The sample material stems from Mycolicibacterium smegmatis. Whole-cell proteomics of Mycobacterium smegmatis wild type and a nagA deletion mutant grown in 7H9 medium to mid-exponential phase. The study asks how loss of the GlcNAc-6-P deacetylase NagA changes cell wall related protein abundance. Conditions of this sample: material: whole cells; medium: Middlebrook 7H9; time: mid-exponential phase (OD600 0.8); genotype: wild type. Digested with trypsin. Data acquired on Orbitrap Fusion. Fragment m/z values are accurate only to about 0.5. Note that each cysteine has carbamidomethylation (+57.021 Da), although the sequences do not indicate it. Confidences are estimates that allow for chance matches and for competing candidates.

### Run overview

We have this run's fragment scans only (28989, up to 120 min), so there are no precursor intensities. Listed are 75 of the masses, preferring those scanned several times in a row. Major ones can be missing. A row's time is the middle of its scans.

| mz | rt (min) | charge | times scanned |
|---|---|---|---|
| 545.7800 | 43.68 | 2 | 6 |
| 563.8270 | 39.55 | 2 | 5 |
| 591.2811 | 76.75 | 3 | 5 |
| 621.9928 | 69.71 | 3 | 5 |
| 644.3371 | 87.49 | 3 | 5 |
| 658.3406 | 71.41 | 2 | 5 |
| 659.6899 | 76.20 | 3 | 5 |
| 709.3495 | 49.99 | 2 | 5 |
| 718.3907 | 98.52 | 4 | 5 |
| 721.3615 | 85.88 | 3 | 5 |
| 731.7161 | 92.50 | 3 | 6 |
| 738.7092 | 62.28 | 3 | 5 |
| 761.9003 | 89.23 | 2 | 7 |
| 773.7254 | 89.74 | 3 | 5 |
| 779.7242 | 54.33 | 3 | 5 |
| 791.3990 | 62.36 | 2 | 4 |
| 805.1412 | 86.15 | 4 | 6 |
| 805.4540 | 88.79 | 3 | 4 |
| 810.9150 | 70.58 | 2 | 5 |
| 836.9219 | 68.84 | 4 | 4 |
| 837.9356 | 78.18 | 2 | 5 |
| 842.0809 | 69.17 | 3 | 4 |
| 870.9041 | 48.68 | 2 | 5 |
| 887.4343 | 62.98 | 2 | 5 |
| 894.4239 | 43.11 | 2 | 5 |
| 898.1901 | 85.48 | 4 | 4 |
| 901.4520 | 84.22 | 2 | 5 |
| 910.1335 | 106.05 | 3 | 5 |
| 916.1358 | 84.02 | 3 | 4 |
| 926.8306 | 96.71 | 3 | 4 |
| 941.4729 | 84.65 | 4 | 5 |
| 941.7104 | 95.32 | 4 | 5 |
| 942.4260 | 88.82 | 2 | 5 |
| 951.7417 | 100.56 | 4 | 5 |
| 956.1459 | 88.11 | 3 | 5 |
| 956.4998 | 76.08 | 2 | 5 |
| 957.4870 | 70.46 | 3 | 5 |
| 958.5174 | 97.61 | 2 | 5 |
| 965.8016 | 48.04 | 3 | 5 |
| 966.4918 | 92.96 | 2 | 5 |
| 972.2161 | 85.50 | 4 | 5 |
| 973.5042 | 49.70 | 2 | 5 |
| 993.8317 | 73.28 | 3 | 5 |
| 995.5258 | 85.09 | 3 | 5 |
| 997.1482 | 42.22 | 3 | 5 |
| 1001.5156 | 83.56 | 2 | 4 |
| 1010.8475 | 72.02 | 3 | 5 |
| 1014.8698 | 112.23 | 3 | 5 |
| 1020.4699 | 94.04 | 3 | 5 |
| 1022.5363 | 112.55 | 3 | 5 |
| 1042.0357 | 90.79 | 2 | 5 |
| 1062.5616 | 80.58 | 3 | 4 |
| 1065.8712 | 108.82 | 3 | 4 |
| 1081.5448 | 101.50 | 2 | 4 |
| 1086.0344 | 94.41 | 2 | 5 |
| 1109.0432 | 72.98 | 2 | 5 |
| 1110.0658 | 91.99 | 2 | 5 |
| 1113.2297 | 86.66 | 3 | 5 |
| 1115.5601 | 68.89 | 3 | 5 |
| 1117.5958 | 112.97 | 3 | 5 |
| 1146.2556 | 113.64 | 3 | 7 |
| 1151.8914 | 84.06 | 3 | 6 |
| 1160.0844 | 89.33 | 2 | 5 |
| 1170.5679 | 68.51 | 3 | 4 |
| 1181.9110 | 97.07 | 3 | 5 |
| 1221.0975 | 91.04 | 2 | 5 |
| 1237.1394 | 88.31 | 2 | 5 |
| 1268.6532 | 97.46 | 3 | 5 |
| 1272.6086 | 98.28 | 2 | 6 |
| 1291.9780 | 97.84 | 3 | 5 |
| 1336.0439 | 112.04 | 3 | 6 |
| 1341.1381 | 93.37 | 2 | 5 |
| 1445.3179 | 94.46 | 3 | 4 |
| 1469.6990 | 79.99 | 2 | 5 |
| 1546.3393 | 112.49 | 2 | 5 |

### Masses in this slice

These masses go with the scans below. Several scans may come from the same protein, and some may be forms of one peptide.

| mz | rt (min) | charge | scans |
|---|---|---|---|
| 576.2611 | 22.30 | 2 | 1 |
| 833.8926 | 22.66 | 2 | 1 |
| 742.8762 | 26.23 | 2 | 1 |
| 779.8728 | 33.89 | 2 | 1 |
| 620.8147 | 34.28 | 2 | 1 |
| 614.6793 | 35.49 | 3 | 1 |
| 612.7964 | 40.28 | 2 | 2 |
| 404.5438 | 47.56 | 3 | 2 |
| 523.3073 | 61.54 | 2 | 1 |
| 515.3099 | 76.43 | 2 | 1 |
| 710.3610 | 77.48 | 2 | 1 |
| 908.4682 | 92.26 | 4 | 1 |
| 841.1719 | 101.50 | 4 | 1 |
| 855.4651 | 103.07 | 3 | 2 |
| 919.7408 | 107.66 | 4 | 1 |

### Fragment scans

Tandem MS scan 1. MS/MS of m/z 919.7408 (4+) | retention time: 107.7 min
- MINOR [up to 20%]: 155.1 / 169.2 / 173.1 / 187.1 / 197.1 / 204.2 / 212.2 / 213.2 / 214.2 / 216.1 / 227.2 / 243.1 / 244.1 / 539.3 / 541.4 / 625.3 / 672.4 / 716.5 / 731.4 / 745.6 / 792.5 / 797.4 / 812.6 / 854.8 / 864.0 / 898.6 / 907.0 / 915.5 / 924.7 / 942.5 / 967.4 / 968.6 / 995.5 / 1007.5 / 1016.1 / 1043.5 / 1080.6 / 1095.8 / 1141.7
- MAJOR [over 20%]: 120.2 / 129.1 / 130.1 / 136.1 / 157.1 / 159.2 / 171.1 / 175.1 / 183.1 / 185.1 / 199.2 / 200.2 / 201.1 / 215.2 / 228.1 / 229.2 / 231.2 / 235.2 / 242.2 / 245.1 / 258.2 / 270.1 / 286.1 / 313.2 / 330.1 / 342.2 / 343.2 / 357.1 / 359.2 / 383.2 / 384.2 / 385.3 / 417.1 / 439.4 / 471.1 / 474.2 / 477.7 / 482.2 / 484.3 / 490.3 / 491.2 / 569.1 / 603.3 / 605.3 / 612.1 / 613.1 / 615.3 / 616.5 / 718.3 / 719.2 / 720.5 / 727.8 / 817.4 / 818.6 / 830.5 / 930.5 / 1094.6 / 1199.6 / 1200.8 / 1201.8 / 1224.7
Proposed peptide: VVWVMVPSGTITHSTIVELAGVLSPGDLVIDGGNSR (confidence 90%)
Matched peaks: 157.1 = y1-18, 159.2 = immonium W, 171.1 = a2, 175.1 = y1, 199.2 = b2, 359.2 = y3-17, 385.3 = b3, 484.3 = b4, 490.3 = y5, 491.2 = y5 isotope, 605.3 = y6, 615.3 = b5, 718.3 = y7, 817.4 = y8, 930.5 = y9, 1141.7 = a11, 1199.6 = y12, 1200.8 = y12 isotope

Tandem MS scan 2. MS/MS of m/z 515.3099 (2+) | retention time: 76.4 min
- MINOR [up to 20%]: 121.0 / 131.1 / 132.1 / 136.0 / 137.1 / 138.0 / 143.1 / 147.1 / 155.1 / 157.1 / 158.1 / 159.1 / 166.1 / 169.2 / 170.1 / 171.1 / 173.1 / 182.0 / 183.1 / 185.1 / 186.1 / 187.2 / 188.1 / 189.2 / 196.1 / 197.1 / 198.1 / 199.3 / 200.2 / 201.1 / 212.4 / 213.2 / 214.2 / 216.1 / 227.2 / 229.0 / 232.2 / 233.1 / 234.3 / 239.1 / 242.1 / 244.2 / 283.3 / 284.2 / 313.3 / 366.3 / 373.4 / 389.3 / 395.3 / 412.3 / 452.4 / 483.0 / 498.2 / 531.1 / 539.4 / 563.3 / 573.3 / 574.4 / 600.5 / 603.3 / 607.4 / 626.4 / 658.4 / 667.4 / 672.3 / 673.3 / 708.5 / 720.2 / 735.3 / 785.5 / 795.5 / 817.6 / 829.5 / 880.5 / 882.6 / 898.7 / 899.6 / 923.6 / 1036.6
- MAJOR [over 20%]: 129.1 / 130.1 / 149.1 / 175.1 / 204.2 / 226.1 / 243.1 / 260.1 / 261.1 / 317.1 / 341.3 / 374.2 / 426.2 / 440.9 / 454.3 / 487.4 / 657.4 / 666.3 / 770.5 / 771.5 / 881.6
Proposed peptide: MQLGLIGLGK (confidence 99%)
Matched peaks: 129.1 = y1-18, 147.1 = y1, 204.2 = y2, 232.2 = a2, 242.1 = b2-18, 243.1 = b2-17, 260.1 = b2, 317.1 = y3, 374.2 = y4, 487.4 = y5, 600.5 = y6, 657.4 = y7, 658.4 = y7 isotope, 770.5 = y8, 771.5 = y8 isotope, 880.5 = y9-18, 881.6 = y9-17, 882.6 = y9-17 isotope, 898.7 = y9, 899.6 = y9 isotope

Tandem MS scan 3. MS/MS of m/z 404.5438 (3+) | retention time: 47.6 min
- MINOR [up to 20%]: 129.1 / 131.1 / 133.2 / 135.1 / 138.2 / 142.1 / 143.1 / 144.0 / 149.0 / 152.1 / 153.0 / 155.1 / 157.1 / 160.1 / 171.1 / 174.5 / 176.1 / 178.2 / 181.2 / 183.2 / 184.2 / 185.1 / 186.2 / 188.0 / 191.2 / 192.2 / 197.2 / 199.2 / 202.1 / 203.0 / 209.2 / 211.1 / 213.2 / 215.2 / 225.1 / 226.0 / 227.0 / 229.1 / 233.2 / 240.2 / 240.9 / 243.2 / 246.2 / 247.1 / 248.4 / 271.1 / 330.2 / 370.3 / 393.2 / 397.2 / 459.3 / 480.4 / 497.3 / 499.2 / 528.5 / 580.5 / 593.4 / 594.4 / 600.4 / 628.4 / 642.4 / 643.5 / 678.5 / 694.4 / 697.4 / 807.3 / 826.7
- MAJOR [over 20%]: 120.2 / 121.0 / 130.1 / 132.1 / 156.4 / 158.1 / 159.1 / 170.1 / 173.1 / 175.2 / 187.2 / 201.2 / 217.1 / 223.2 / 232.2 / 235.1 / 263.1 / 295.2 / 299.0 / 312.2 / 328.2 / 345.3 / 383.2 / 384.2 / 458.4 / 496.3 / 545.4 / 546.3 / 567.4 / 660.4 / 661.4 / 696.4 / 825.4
Proposed peptide: WTVEEAIAHR (confidence 99%)
Matched peaks: 157.1 = y1-18 or y2^2, 158.1 = y1-17, 159.1 = immonium W, 175.2 = y1, 295.2 = y2-17, 312.2 = y2, 383.2 = y3, 384.2 = y3 isotope, 496.3 = y4, 497.3 = y4 isotope, 567.4 = y5, 696.4 = y6, 697.4 = y6 isotope, 825.4 = y7

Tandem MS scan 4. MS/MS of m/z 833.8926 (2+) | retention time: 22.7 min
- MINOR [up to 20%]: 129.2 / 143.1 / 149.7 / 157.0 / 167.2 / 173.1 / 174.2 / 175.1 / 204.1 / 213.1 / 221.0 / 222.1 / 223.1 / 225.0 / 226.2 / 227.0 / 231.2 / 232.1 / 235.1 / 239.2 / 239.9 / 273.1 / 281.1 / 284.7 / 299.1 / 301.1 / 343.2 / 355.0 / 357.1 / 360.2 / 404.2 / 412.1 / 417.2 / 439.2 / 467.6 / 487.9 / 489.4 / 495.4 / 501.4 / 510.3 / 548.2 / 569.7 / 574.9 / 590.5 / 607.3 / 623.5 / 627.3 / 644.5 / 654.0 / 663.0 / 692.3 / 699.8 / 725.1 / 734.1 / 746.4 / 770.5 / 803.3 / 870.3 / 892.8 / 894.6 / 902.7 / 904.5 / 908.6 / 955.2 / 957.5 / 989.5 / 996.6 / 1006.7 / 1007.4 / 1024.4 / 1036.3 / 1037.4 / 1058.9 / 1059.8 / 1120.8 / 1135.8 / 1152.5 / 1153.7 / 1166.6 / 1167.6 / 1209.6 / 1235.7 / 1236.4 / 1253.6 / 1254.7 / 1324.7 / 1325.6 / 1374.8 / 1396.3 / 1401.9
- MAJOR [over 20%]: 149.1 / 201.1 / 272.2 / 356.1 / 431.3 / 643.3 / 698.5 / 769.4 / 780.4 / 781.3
Proposed peptide: SLAAATDEQHPDAQGR (confidence 99%)
Matched peaks: 173.1 = a2, 175.1 = y1, 201.1 = b2, 232.1 = y2, 272.2 = b3, 343.2 = b4, 360.2 = y3, 431.3 = y4, 627.3 = y11^2, 643.3 = y6, 644.5 = y6 isotope, 663.0 = y12^2, 698.5 = y13^2, 734.1 = y14^2, 780.4 = y7, 870.3 = b9-17, 908.6 = y8, 996.6 = a10, 1007.4 = b10-17, 1024.4 = b10, 1037.4 = y9, 1152.5 = y10, 1153.7 = y10 isotope, 1253.6 = y11, 1254.7 = y11 isotope, 1324.7 = y12, 1325.6 = y12 isotope

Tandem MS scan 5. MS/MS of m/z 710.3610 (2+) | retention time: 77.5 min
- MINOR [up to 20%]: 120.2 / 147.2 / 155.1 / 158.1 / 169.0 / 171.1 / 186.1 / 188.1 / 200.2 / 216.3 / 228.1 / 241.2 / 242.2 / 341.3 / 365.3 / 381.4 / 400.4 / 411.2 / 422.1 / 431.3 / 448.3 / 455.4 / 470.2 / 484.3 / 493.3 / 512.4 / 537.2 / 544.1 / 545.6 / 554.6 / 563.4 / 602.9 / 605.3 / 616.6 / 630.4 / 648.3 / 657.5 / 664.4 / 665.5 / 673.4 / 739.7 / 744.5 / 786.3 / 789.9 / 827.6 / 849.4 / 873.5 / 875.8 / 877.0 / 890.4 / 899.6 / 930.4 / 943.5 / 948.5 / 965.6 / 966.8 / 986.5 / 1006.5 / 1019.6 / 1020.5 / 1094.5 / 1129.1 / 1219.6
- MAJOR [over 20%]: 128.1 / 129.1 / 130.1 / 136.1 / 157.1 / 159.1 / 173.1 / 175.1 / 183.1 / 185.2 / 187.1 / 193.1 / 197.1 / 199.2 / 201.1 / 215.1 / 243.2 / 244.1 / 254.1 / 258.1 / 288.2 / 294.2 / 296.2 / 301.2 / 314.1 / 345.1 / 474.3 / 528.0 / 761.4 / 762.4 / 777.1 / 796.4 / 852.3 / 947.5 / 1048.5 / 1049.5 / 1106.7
Proposed peptide: TVLSELGDMEVAR (confidence 99%)
Matched peaks: 157.1 = y1-18, 173.1 = a2, 175.1 = y1, 183.1 = b2-18, 201.1 = b2, 228.1 = y2-18, 296.2 = b3-18, 314.1 = b3, 345.1 = y3, 474.3 = y4, 512.4 = b5-18, 605.3 = y5, 890.4 = y8, 1019.6 = y9, 1106.7 = y10, 1219.6 = y11

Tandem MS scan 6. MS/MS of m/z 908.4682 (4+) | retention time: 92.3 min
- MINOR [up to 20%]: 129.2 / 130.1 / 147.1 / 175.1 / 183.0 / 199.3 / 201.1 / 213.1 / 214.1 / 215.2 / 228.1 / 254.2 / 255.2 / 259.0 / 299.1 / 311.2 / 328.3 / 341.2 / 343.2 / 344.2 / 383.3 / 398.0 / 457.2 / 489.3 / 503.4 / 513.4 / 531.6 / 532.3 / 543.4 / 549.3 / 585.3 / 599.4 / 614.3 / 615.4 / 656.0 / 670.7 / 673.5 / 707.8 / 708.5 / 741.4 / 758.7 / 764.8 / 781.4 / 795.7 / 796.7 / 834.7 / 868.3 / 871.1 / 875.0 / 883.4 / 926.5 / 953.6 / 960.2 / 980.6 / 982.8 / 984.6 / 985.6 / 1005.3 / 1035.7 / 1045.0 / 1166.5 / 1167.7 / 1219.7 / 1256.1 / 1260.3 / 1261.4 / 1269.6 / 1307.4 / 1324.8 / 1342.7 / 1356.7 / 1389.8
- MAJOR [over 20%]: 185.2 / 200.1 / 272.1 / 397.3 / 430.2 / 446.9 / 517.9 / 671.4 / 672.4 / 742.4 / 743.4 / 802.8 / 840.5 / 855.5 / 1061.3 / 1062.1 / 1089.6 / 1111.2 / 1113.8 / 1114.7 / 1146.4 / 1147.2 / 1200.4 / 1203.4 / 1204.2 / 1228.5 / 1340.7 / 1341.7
Proposed peptide: LREAGHEVIGYDPRPEVSDVANLEELAGALSAPR (confidence 99%)
Matched peaks: 175.1 = y1, 200.1 = b3^2, 254.2 = y2-18, 272.1 = y2, 343.2 = y3, 397.3 = b7^2, 430.2 = y4, 446.9 = b8^2, 503.4 = b9^2, 543.4 = y5, 671.4 = y7, 672.4 = y7 isotope, 742.4 = y8, 743.4 = y8 isotope, 855.5 = y9, 960.2 = b17^2, 984.6 = y10, 1061.3 = b19^2, 1146.4 = y22^2 or b21^2, 1203.4 = b22^2 or y23^2, 1340.7 = y13 or b12

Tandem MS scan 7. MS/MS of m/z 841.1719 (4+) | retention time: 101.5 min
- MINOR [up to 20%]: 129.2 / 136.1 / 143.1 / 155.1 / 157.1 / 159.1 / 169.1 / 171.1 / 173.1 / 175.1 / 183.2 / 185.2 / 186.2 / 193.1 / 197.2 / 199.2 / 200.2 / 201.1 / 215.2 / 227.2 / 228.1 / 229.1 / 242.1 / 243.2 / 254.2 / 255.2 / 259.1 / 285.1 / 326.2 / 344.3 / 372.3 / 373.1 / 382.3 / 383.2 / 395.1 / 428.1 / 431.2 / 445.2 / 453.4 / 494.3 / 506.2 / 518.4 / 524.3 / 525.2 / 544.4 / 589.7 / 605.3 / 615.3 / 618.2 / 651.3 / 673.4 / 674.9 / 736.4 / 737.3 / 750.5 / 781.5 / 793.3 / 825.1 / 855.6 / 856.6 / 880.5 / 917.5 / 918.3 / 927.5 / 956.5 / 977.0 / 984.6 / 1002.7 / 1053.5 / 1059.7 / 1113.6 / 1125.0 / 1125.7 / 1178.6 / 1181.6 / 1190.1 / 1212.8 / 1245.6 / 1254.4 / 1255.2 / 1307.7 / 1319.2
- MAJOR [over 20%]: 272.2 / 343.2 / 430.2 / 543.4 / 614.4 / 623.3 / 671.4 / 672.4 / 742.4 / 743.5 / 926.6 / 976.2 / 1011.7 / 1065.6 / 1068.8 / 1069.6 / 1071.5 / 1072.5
Against scan 6, the neutral mass is about 269.19 Da lighter. Shared peaks include that scan's y2, y3, y4, y5, y7, y8, y9 and y10. Shifted by that mass, divided by the ion's charge: that scan's b19^2 to 926.6 (b17^2 here).
Proposed peptide: EAGHEVIGYDPRPEVSDVANLEELAGALSAPR (confidence 99%)
Matched peaks: 136.1 = immonium Y, 157.1 = y1-18, 173.1 = a2, 175.1 = y1, 183.2 = b2-18, 254.2 = y2-18, 255.2 = y2-17, 272.2 = y2, 326.2 = y3-17, 343.2 = y3, 395.1 = b4, 430.2 = y4, 431.2 = y4 isotope, 506.2 = b5-18, 524.3 = b5, 525.2 = b5 isotope, 543.4 = y5, 544.4 = y5 isotope, 605.3 = b6-18, 614.4 = y6, 615.3 = y6 isotope, 618.2 = b17^3, 623.3 = b6, 651.3 = b18^3, 671.4 = y7, 672.4 = y7 isotope, 674.9 = b19^3, 736.4 = b7, 737.3 = b7 isotope, 742.4 = y8, 743.5 = y8 isotope, 750.5 = b21^3, 793.3 = b8, 855.6 = y9, 856.6 = y9 isotope, 926.6 = b17^2, 956.5 = b9, 976.2 = b18^2, 984.6 = y10, 1002.7 = b19-18^2, 1011.7 = b19^2, 1053.5 = b10-18, 1059.7 = b20-18^2, 1068.8 = b20^2, 1071.5 = b10, 1072.5 = b10 isotope, 1113.6 = y11, 1254.4 = b23^2, 1307.7 = b12-17

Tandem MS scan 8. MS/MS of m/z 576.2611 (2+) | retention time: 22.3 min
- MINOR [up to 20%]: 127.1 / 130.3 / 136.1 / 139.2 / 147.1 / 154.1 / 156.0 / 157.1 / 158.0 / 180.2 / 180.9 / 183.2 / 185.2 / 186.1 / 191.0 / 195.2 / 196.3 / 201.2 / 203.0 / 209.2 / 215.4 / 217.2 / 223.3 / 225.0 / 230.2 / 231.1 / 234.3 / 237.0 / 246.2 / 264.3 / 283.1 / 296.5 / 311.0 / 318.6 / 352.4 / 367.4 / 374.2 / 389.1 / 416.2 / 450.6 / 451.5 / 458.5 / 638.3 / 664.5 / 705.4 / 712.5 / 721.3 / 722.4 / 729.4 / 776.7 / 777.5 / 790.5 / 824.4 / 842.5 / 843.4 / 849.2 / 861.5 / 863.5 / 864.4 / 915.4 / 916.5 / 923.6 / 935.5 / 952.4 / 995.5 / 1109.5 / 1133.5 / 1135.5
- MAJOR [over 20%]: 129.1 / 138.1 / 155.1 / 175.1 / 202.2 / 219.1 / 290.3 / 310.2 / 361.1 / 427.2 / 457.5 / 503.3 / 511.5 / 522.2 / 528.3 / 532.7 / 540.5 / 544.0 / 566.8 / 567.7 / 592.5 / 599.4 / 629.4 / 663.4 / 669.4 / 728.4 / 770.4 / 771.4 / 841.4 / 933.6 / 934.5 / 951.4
Proposed peptide: AM[Oxidation]YTELHDR (confidence 99%)
Matched peaks: 136.1 = immonium Y, 175.1 = y1, 201.2 = b2-18, 219.1 = b2, 290.3 = y2, 427.2 = y3, 540.5 = y4, 566.8 = p-18^2, 669.4 = y5, 770.4 = y6, 771.4 = y6 isotope, 915.4 = y7-18, 916.5 = y7-17, 933.6 = y7, 934.5 = y7 isotope

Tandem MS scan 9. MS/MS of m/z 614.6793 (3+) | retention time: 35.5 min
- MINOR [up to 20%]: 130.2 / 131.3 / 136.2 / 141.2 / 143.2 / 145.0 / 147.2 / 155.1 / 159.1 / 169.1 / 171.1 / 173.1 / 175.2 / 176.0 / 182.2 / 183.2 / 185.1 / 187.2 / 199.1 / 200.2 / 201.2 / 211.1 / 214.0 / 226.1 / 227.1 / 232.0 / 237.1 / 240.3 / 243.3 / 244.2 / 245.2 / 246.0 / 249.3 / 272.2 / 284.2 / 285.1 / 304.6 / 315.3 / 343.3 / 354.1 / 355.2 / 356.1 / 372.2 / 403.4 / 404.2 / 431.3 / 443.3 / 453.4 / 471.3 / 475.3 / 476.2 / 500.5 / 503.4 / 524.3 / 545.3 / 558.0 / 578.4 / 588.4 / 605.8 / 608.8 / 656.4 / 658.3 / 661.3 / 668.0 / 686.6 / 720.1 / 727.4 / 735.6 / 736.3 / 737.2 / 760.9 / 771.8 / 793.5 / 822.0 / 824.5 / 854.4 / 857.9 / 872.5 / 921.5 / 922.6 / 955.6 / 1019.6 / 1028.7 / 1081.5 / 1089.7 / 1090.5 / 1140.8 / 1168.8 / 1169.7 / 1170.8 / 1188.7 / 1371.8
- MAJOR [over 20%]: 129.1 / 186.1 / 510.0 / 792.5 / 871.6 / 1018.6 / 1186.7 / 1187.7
Proposed peptide: KATAVGKPAPEGFLAAASR (confidence 99%)
Matched peaks: 175.2 = y1, 182.2 = b2-18, 183.2 = b2-17, 200.2 = b2, 244.2 = y2-18, 245.2 = y2-17, 284.2 = b3-17, 315.3 = y3-18, 372.2 = b4, 404.2 = y4, 471.3 = b5, 475.3 = y5, 510.0 = y10^2, 588.4 = y6, 608.8 = p-18^3, 656.4 = b7, 686.6 = y14^2, 720.1 = b15^2, 792.5 = y8, 793.5 = y8 isotope, 822.0 = y17^2, 824.5 = b9, 857.9 = y18^2, 921.5 = y9, 922.6 = y9 isotope, 1018.6 = y10, 1019.6 = y10 isotope, 1186.7 = y12, 1187.7 = y12 isotope, 1371.8 = y14

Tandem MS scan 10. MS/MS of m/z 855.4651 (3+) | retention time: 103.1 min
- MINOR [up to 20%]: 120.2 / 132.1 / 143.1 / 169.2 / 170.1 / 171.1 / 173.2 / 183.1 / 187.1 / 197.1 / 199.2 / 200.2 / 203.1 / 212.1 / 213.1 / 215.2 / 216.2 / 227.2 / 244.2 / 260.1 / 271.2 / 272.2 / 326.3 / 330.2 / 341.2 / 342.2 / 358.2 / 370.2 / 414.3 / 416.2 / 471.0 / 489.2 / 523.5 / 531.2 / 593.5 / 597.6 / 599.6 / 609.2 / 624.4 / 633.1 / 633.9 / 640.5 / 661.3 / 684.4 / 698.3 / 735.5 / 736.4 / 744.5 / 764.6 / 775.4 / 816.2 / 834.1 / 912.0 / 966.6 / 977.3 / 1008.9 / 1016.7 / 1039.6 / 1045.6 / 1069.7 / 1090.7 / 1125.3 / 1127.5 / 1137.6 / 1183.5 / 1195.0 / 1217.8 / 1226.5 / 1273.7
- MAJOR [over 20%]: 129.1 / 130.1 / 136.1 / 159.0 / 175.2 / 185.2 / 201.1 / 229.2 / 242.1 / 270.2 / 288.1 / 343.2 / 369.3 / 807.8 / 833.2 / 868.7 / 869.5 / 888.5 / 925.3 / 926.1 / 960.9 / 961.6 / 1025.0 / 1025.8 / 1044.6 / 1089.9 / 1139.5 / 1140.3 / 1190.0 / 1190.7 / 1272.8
Proposed peptide: WTVEEAIAHRVPMPVIAASLFAR (confidence 99%)
Matched peaks: 120.2 = immonium F, 159.0 = immonium W, 175.2 = y1, 260.1 = a2, 270.2 = b2-18, 288.1 = b2, 593.5 = y5, 597.6 = b10^2, 698.3 = b6-18, 735.5 = y7, 764.6 = y14^2, 833.2 = y15^2, 868.7 = y16^2, 925.3 = y17^2, 960.9 = y18^2, 1025.0 = y19^2, 1044.6 = y10, 1045.6 = y10 isotope, 1089.9 = y20^2, 1139.5 = y21^2, 1190.0 = y22^2, 1272.8 = y12, 1273.7 = y12 isotope

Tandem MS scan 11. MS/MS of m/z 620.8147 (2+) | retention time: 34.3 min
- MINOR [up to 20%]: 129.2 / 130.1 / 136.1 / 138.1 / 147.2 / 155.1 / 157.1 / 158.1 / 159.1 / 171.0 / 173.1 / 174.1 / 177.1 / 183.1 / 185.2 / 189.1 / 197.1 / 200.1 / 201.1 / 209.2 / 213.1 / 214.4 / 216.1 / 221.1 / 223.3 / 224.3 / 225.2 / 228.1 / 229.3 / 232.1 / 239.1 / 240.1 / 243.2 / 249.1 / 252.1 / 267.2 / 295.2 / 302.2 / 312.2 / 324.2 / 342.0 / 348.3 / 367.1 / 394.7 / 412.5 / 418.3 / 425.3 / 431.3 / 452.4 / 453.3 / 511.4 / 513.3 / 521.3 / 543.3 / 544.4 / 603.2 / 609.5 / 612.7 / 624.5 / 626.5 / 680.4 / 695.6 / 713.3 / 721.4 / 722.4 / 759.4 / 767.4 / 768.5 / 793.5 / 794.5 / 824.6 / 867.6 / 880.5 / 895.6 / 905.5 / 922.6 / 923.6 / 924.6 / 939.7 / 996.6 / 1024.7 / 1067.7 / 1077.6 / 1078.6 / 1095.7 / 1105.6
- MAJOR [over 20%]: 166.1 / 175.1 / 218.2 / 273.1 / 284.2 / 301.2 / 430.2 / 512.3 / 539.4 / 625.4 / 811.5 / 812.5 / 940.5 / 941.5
Proposed peptide: YHEWLSIHR (confidence 99%)
Matched peaks: 157.1 = y1-18, 159.1 = immonium W, 175.1 = y1, 273.1 = a2, 295.2 = y2-17, 301.2 = b2, 312.2 = y2, 425.3 = y3, 430.2 = b3, 431.3 = b3 isotope, 512.3 = y4, 513.3 = y4 isotope, 539.4 = y8^2, 625.4 = y5, 626.5 = y5 isotope, 793.5 = y6-18, 794.5 = y6-17, 811.5 = y6, 812.5 = y6 isotope, 922.6 = y7-18, 940.5 = y7, 941.5 = y7 isotope, 1077.6 = y8

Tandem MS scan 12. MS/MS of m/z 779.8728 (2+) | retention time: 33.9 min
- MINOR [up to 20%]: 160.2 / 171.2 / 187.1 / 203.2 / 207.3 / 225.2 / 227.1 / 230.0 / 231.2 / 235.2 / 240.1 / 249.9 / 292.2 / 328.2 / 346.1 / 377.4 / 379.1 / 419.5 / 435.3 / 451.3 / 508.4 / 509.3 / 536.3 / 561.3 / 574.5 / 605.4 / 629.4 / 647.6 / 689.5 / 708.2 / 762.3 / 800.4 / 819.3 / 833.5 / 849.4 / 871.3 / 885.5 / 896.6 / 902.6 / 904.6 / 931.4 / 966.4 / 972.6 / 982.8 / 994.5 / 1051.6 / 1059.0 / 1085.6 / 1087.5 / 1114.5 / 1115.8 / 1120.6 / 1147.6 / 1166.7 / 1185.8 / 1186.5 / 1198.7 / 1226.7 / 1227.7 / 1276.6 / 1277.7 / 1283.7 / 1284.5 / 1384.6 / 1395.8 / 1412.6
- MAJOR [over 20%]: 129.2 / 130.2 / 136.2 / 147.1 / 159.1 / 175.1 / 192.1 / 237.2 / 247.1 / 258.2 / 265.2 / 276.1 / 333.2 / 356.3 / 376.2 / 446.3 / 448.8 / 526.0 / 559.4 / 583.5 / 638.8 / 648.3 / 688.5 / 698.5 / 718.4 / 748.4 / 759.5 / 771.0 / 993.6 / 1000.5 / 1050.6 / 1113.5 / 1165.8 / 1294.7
Proposed peptide: YTEDGPHAELLGEK (confidence 99%)
Matched peaks: 129.2 = y1-18, 130.2 = y1-17, 147.1 = y1, 237.2 = a2, 247.1 = b2-18, 258.2 = y2-18, 265.2 = b2, 276.1 = y2, 333.2 = y3, 376.2 = b3-18, 446.3 = y4, 448.8 = y8^2, 526.0 = y10^2, 559.4 = y5, 583.5 = y11^2, 688.5 = y6, 698.5 = y13^2, 759.5 = y7, 771.0 = p-18^2, 800.4 = b7, 871.3 = b8, 896.6 = y8, 993.6 = y9, 994.5 = y9 isotope, 1000.5 = b9, 1050.6 = y10, 1051.6 = y10 isotope, 1085.6 = a10, 1113.5 = b10, 1114.5 = b10 isotope, 1147.6 = y11-18, 1165.8 = y11, 1166.7 = y11 isotope, 1198.7 = a11, 1226.7 = b11, 1276.6 = y12-18, 1283.7 = b12, 1294.7 = y12, 1384.6 = a13, 1395.8 = y13, 1412.6 = b13

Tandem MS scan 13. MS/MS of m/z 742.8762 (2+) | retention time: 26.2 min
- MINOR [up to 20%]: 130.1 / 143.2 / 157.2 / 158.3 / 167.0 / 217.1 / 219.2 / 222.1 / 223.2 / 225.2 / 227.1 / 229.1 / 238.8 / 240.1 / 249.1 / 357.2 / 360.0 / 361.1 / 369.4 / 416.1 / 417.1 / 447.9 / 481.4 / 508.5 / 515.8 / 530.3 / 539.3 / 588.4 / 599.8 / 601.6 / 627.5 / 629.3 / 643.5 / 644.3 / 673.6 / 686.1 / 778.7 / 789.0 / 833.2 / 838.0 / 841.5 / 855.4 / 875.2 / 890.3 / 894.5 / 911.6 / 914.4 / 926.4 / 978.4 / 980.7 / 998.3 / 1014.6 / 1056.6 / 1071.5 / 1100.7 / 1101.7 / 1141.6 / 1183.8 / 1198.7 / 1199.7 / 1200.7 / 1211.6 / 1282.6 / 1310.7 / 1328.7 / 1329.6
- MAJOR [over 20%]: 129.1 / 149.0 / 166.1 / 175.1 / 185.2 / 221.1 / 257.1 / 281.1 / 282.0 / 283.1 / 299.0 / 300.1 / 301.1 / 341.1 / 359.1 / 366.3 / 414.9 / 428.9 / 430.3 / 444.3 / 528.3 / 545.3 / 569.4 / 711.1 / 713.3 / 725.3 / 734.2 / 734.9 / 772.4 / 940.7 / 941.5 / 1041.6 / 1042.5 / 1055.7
Proposed peptide: RTGDDVQPGDVAVR (confidence 99%)
Matched peaks: 129.1 = a1, 157.2 = y1-18, 175.1 = y1, 240.1 = b2-18, 430.3 = b4, 444.3 = y4, 528.3 = b5-17, 545.3 = b5, 644.3 = b6, 713.3 = y7, 734.2 = p-18^2, 772.4 = b7, 841.5 = y8, 926.4 = b9, 940.7 = y9, 941.5 = y9 isotope, 1041.6 = b10, 1042.5 = b10 isotope, 1055.7 = y10, 1056.6 = y10 isotope, 1211.6 = b12, 1310.7 = b13, 1328.7 = y13

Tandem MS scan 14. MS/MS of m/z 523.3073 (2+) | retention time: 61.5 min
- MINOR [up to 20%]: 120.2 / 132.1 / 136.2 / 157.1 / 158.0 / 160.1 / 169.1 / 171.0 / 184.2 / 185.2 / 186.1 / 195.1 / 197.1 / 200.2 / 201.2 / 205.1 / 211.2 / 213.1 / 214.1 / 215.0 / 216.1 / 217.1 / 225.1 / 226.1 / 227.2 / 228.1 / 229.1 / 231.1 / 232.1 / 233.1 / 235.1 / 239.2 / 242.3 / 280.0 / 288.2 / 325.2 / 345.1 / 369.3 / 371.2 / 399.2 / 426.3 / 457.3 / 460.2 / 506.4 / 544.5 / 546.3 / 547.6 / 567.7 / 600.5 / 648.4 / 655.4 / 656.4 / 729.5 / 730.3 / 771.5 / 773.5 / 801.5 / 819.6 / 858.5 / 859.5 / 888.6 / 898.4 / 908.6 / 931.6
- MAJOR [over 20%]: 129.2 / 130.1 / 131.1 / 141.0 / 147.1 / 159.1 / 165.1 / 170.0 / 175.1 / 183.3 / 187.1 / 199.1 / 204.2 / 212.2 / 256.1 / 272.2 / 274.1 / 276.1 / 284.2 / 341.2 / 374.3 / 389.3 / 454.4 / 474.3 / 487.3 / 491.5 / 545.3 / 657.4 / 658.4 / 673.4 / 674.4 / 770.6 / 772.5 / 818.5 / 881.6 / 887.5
Against scan 2, this peptide measures about 15.99 Da heavier. Shared peaks include scan 2's y1, y2, y4, y5, y6, y7 and y8. Shifted by that mass: that scan's b2 to 276.1.
Proposed peptide: M[Oxidation]QLGLIGLGK (confidence 99%)
Matched peaks: 120.2 = a1, 147.1 = y1, 204.2 = y2, 276.1 = b2, 371.2 = b3-18, 374.3 = y4, 389.3 = b3, 487.3 = y5, 600.5 = y6, 655.4 = b6-17, 657.4 = y7, 658.4 = y7 isotope, 729.5 = b7, 730.3 = b7 isotope, 770.6 = y8, 771.5 = y8 isotope

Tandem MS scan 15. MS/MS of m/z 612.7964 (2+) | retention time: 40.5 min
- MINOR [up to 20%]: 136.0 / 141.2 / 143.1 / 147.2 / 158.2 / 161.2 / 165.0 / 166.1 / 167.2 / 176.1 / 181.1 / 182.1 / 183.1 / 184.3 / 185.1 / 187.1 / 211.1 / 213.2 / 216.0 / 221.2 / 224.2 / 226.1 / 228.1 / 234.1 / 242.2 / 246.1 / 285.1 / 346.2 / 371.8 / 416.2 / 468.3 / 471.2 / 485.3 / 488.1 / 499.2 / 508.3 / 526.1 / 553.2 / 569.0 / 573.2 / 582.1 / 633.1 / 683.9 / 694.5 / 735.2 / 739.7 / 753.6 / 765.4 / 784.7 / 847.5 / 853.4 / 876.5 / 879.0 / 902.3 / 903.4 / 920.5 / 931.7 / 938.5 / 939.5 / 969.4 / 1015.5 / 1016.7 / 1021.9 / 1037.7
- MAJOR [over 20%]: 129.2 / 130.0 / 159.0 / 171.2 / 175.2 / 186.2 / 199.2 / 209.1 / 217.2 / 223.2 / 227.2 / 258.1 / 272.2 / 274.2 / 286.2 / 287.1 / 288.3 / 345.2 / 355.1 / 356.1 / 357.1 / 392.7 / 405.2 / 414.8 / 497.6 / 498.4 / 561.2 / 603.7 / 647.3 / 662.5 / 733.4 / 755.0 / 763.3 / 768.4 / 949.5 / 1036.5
Proposed peptide: STSWTTTDGLR (confidence 99%)
Matched peaks: 159.0 = immonium W, 171.2 = b2-18, 175.2 = y1, 258.1 = b3-18, 288.3 = y2, 345.2 = y3, 561.2 = y5, 603.7 = p-18^2, 662.5 = y6, 763.3 = y7, 765.4 = b7, 949.5 = y8, 1036.5 = y9, 1037.7 = y9 isotope

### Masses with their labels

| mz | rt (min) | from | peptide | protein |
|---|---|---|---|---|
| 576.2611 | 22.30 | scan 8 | AM[Oxidation]YTELHDR | Enhanced intracellular survival protein (A0QY29) |
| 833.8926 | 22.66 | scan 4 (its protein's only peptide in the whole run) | SLAAATDEQHPDAQGR | mraZ (rests on one peptide) |
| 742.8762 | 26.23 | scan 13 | RTGDDVQPGDVAVR | moeA1 |
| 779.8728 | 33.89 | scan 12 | YTEDGPHAELLGEK | 6-phosphogluconate dehydrogenase, decarboxylating (A0QND7) |
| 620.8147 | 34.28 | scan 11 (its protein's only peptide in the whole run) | YHEWLSIHR | Toxin (I7GFK3) (rests on one peptide) |
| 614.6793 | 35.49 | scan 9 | KATAVGKPAPEGFLAAASR | HAD-superfamily hydrolase, subfamily IIA (I7G2K2) |
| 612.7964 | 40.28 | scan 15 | STSWTTTDGLR | HAD-superfamily hydrolase, subfamily IIA (I7G2K2) |
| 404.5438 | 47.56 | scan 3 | WTVEEAIAHR | 6-phosphogluconate dehydrogenase, decarboxylating (A0QND7) |
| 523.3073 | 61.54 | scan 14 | M[Oxidation]QLGLIGLGK | 6-phosphogluconate dehydrogenase, decarboxylating (A0QND7) |
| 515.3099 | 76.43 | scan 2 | MQLGLIGLGK | 6-phosphogluconate dehydrogenase, decarboxylating (A0QND7) |
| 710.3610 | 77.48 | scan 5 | TVLSELGDMEVAR | moeA1 |
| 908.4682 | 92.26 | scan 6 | LREAGHEVIGYDPRPEVSDVANLEELAGALSAPR | 6-phosphogluconate dehydrogenase, decarboxylating (A0QND7) |
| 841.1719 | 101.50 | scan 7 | EAGHEVIGYDPRPEVSDVANLEELAGALSAPR | 6-phosphogluconate dehydrogenase, decarboxylating (A0QND7) |
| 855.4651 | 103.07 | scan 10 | WTVEEAIAHRVPMPVIAASLFAR | 6-phosphogluconate dehydrogenase, decarboxylating (A0QND7) |
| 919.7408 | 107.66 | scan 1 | VVWVMVPSGTITHSTIVELAGVLSPGDLVIDGGNSR | 6-phosphogluconate dehydrogenase, decarboxylating (A0QND7) |

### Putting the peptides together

- Scans 1, 2, 3, 6, 7, 10, 12 and 14: 7 peptides of 6-phosphogluconate dehydrogenase, decarboxylating (MSMEG_0002, A0QND7). These scans cover residues 1-10, 19-102 and 242-264 of its 297 residues.
- Scans 5 and 13: 2 peptides of Molybdopterin molybdenumtransferase (moeA1, I7GE74). These scans cover residues 140-153 and 265-277 of its 415 residues.
- Scans 9 and 15: 2 peptides of HAD-superfamily hydrolase, subfamily IIA (MSMEI_0846, I7G2K2). These scans cover residues 156-166 and 183-201 of its 271 residues.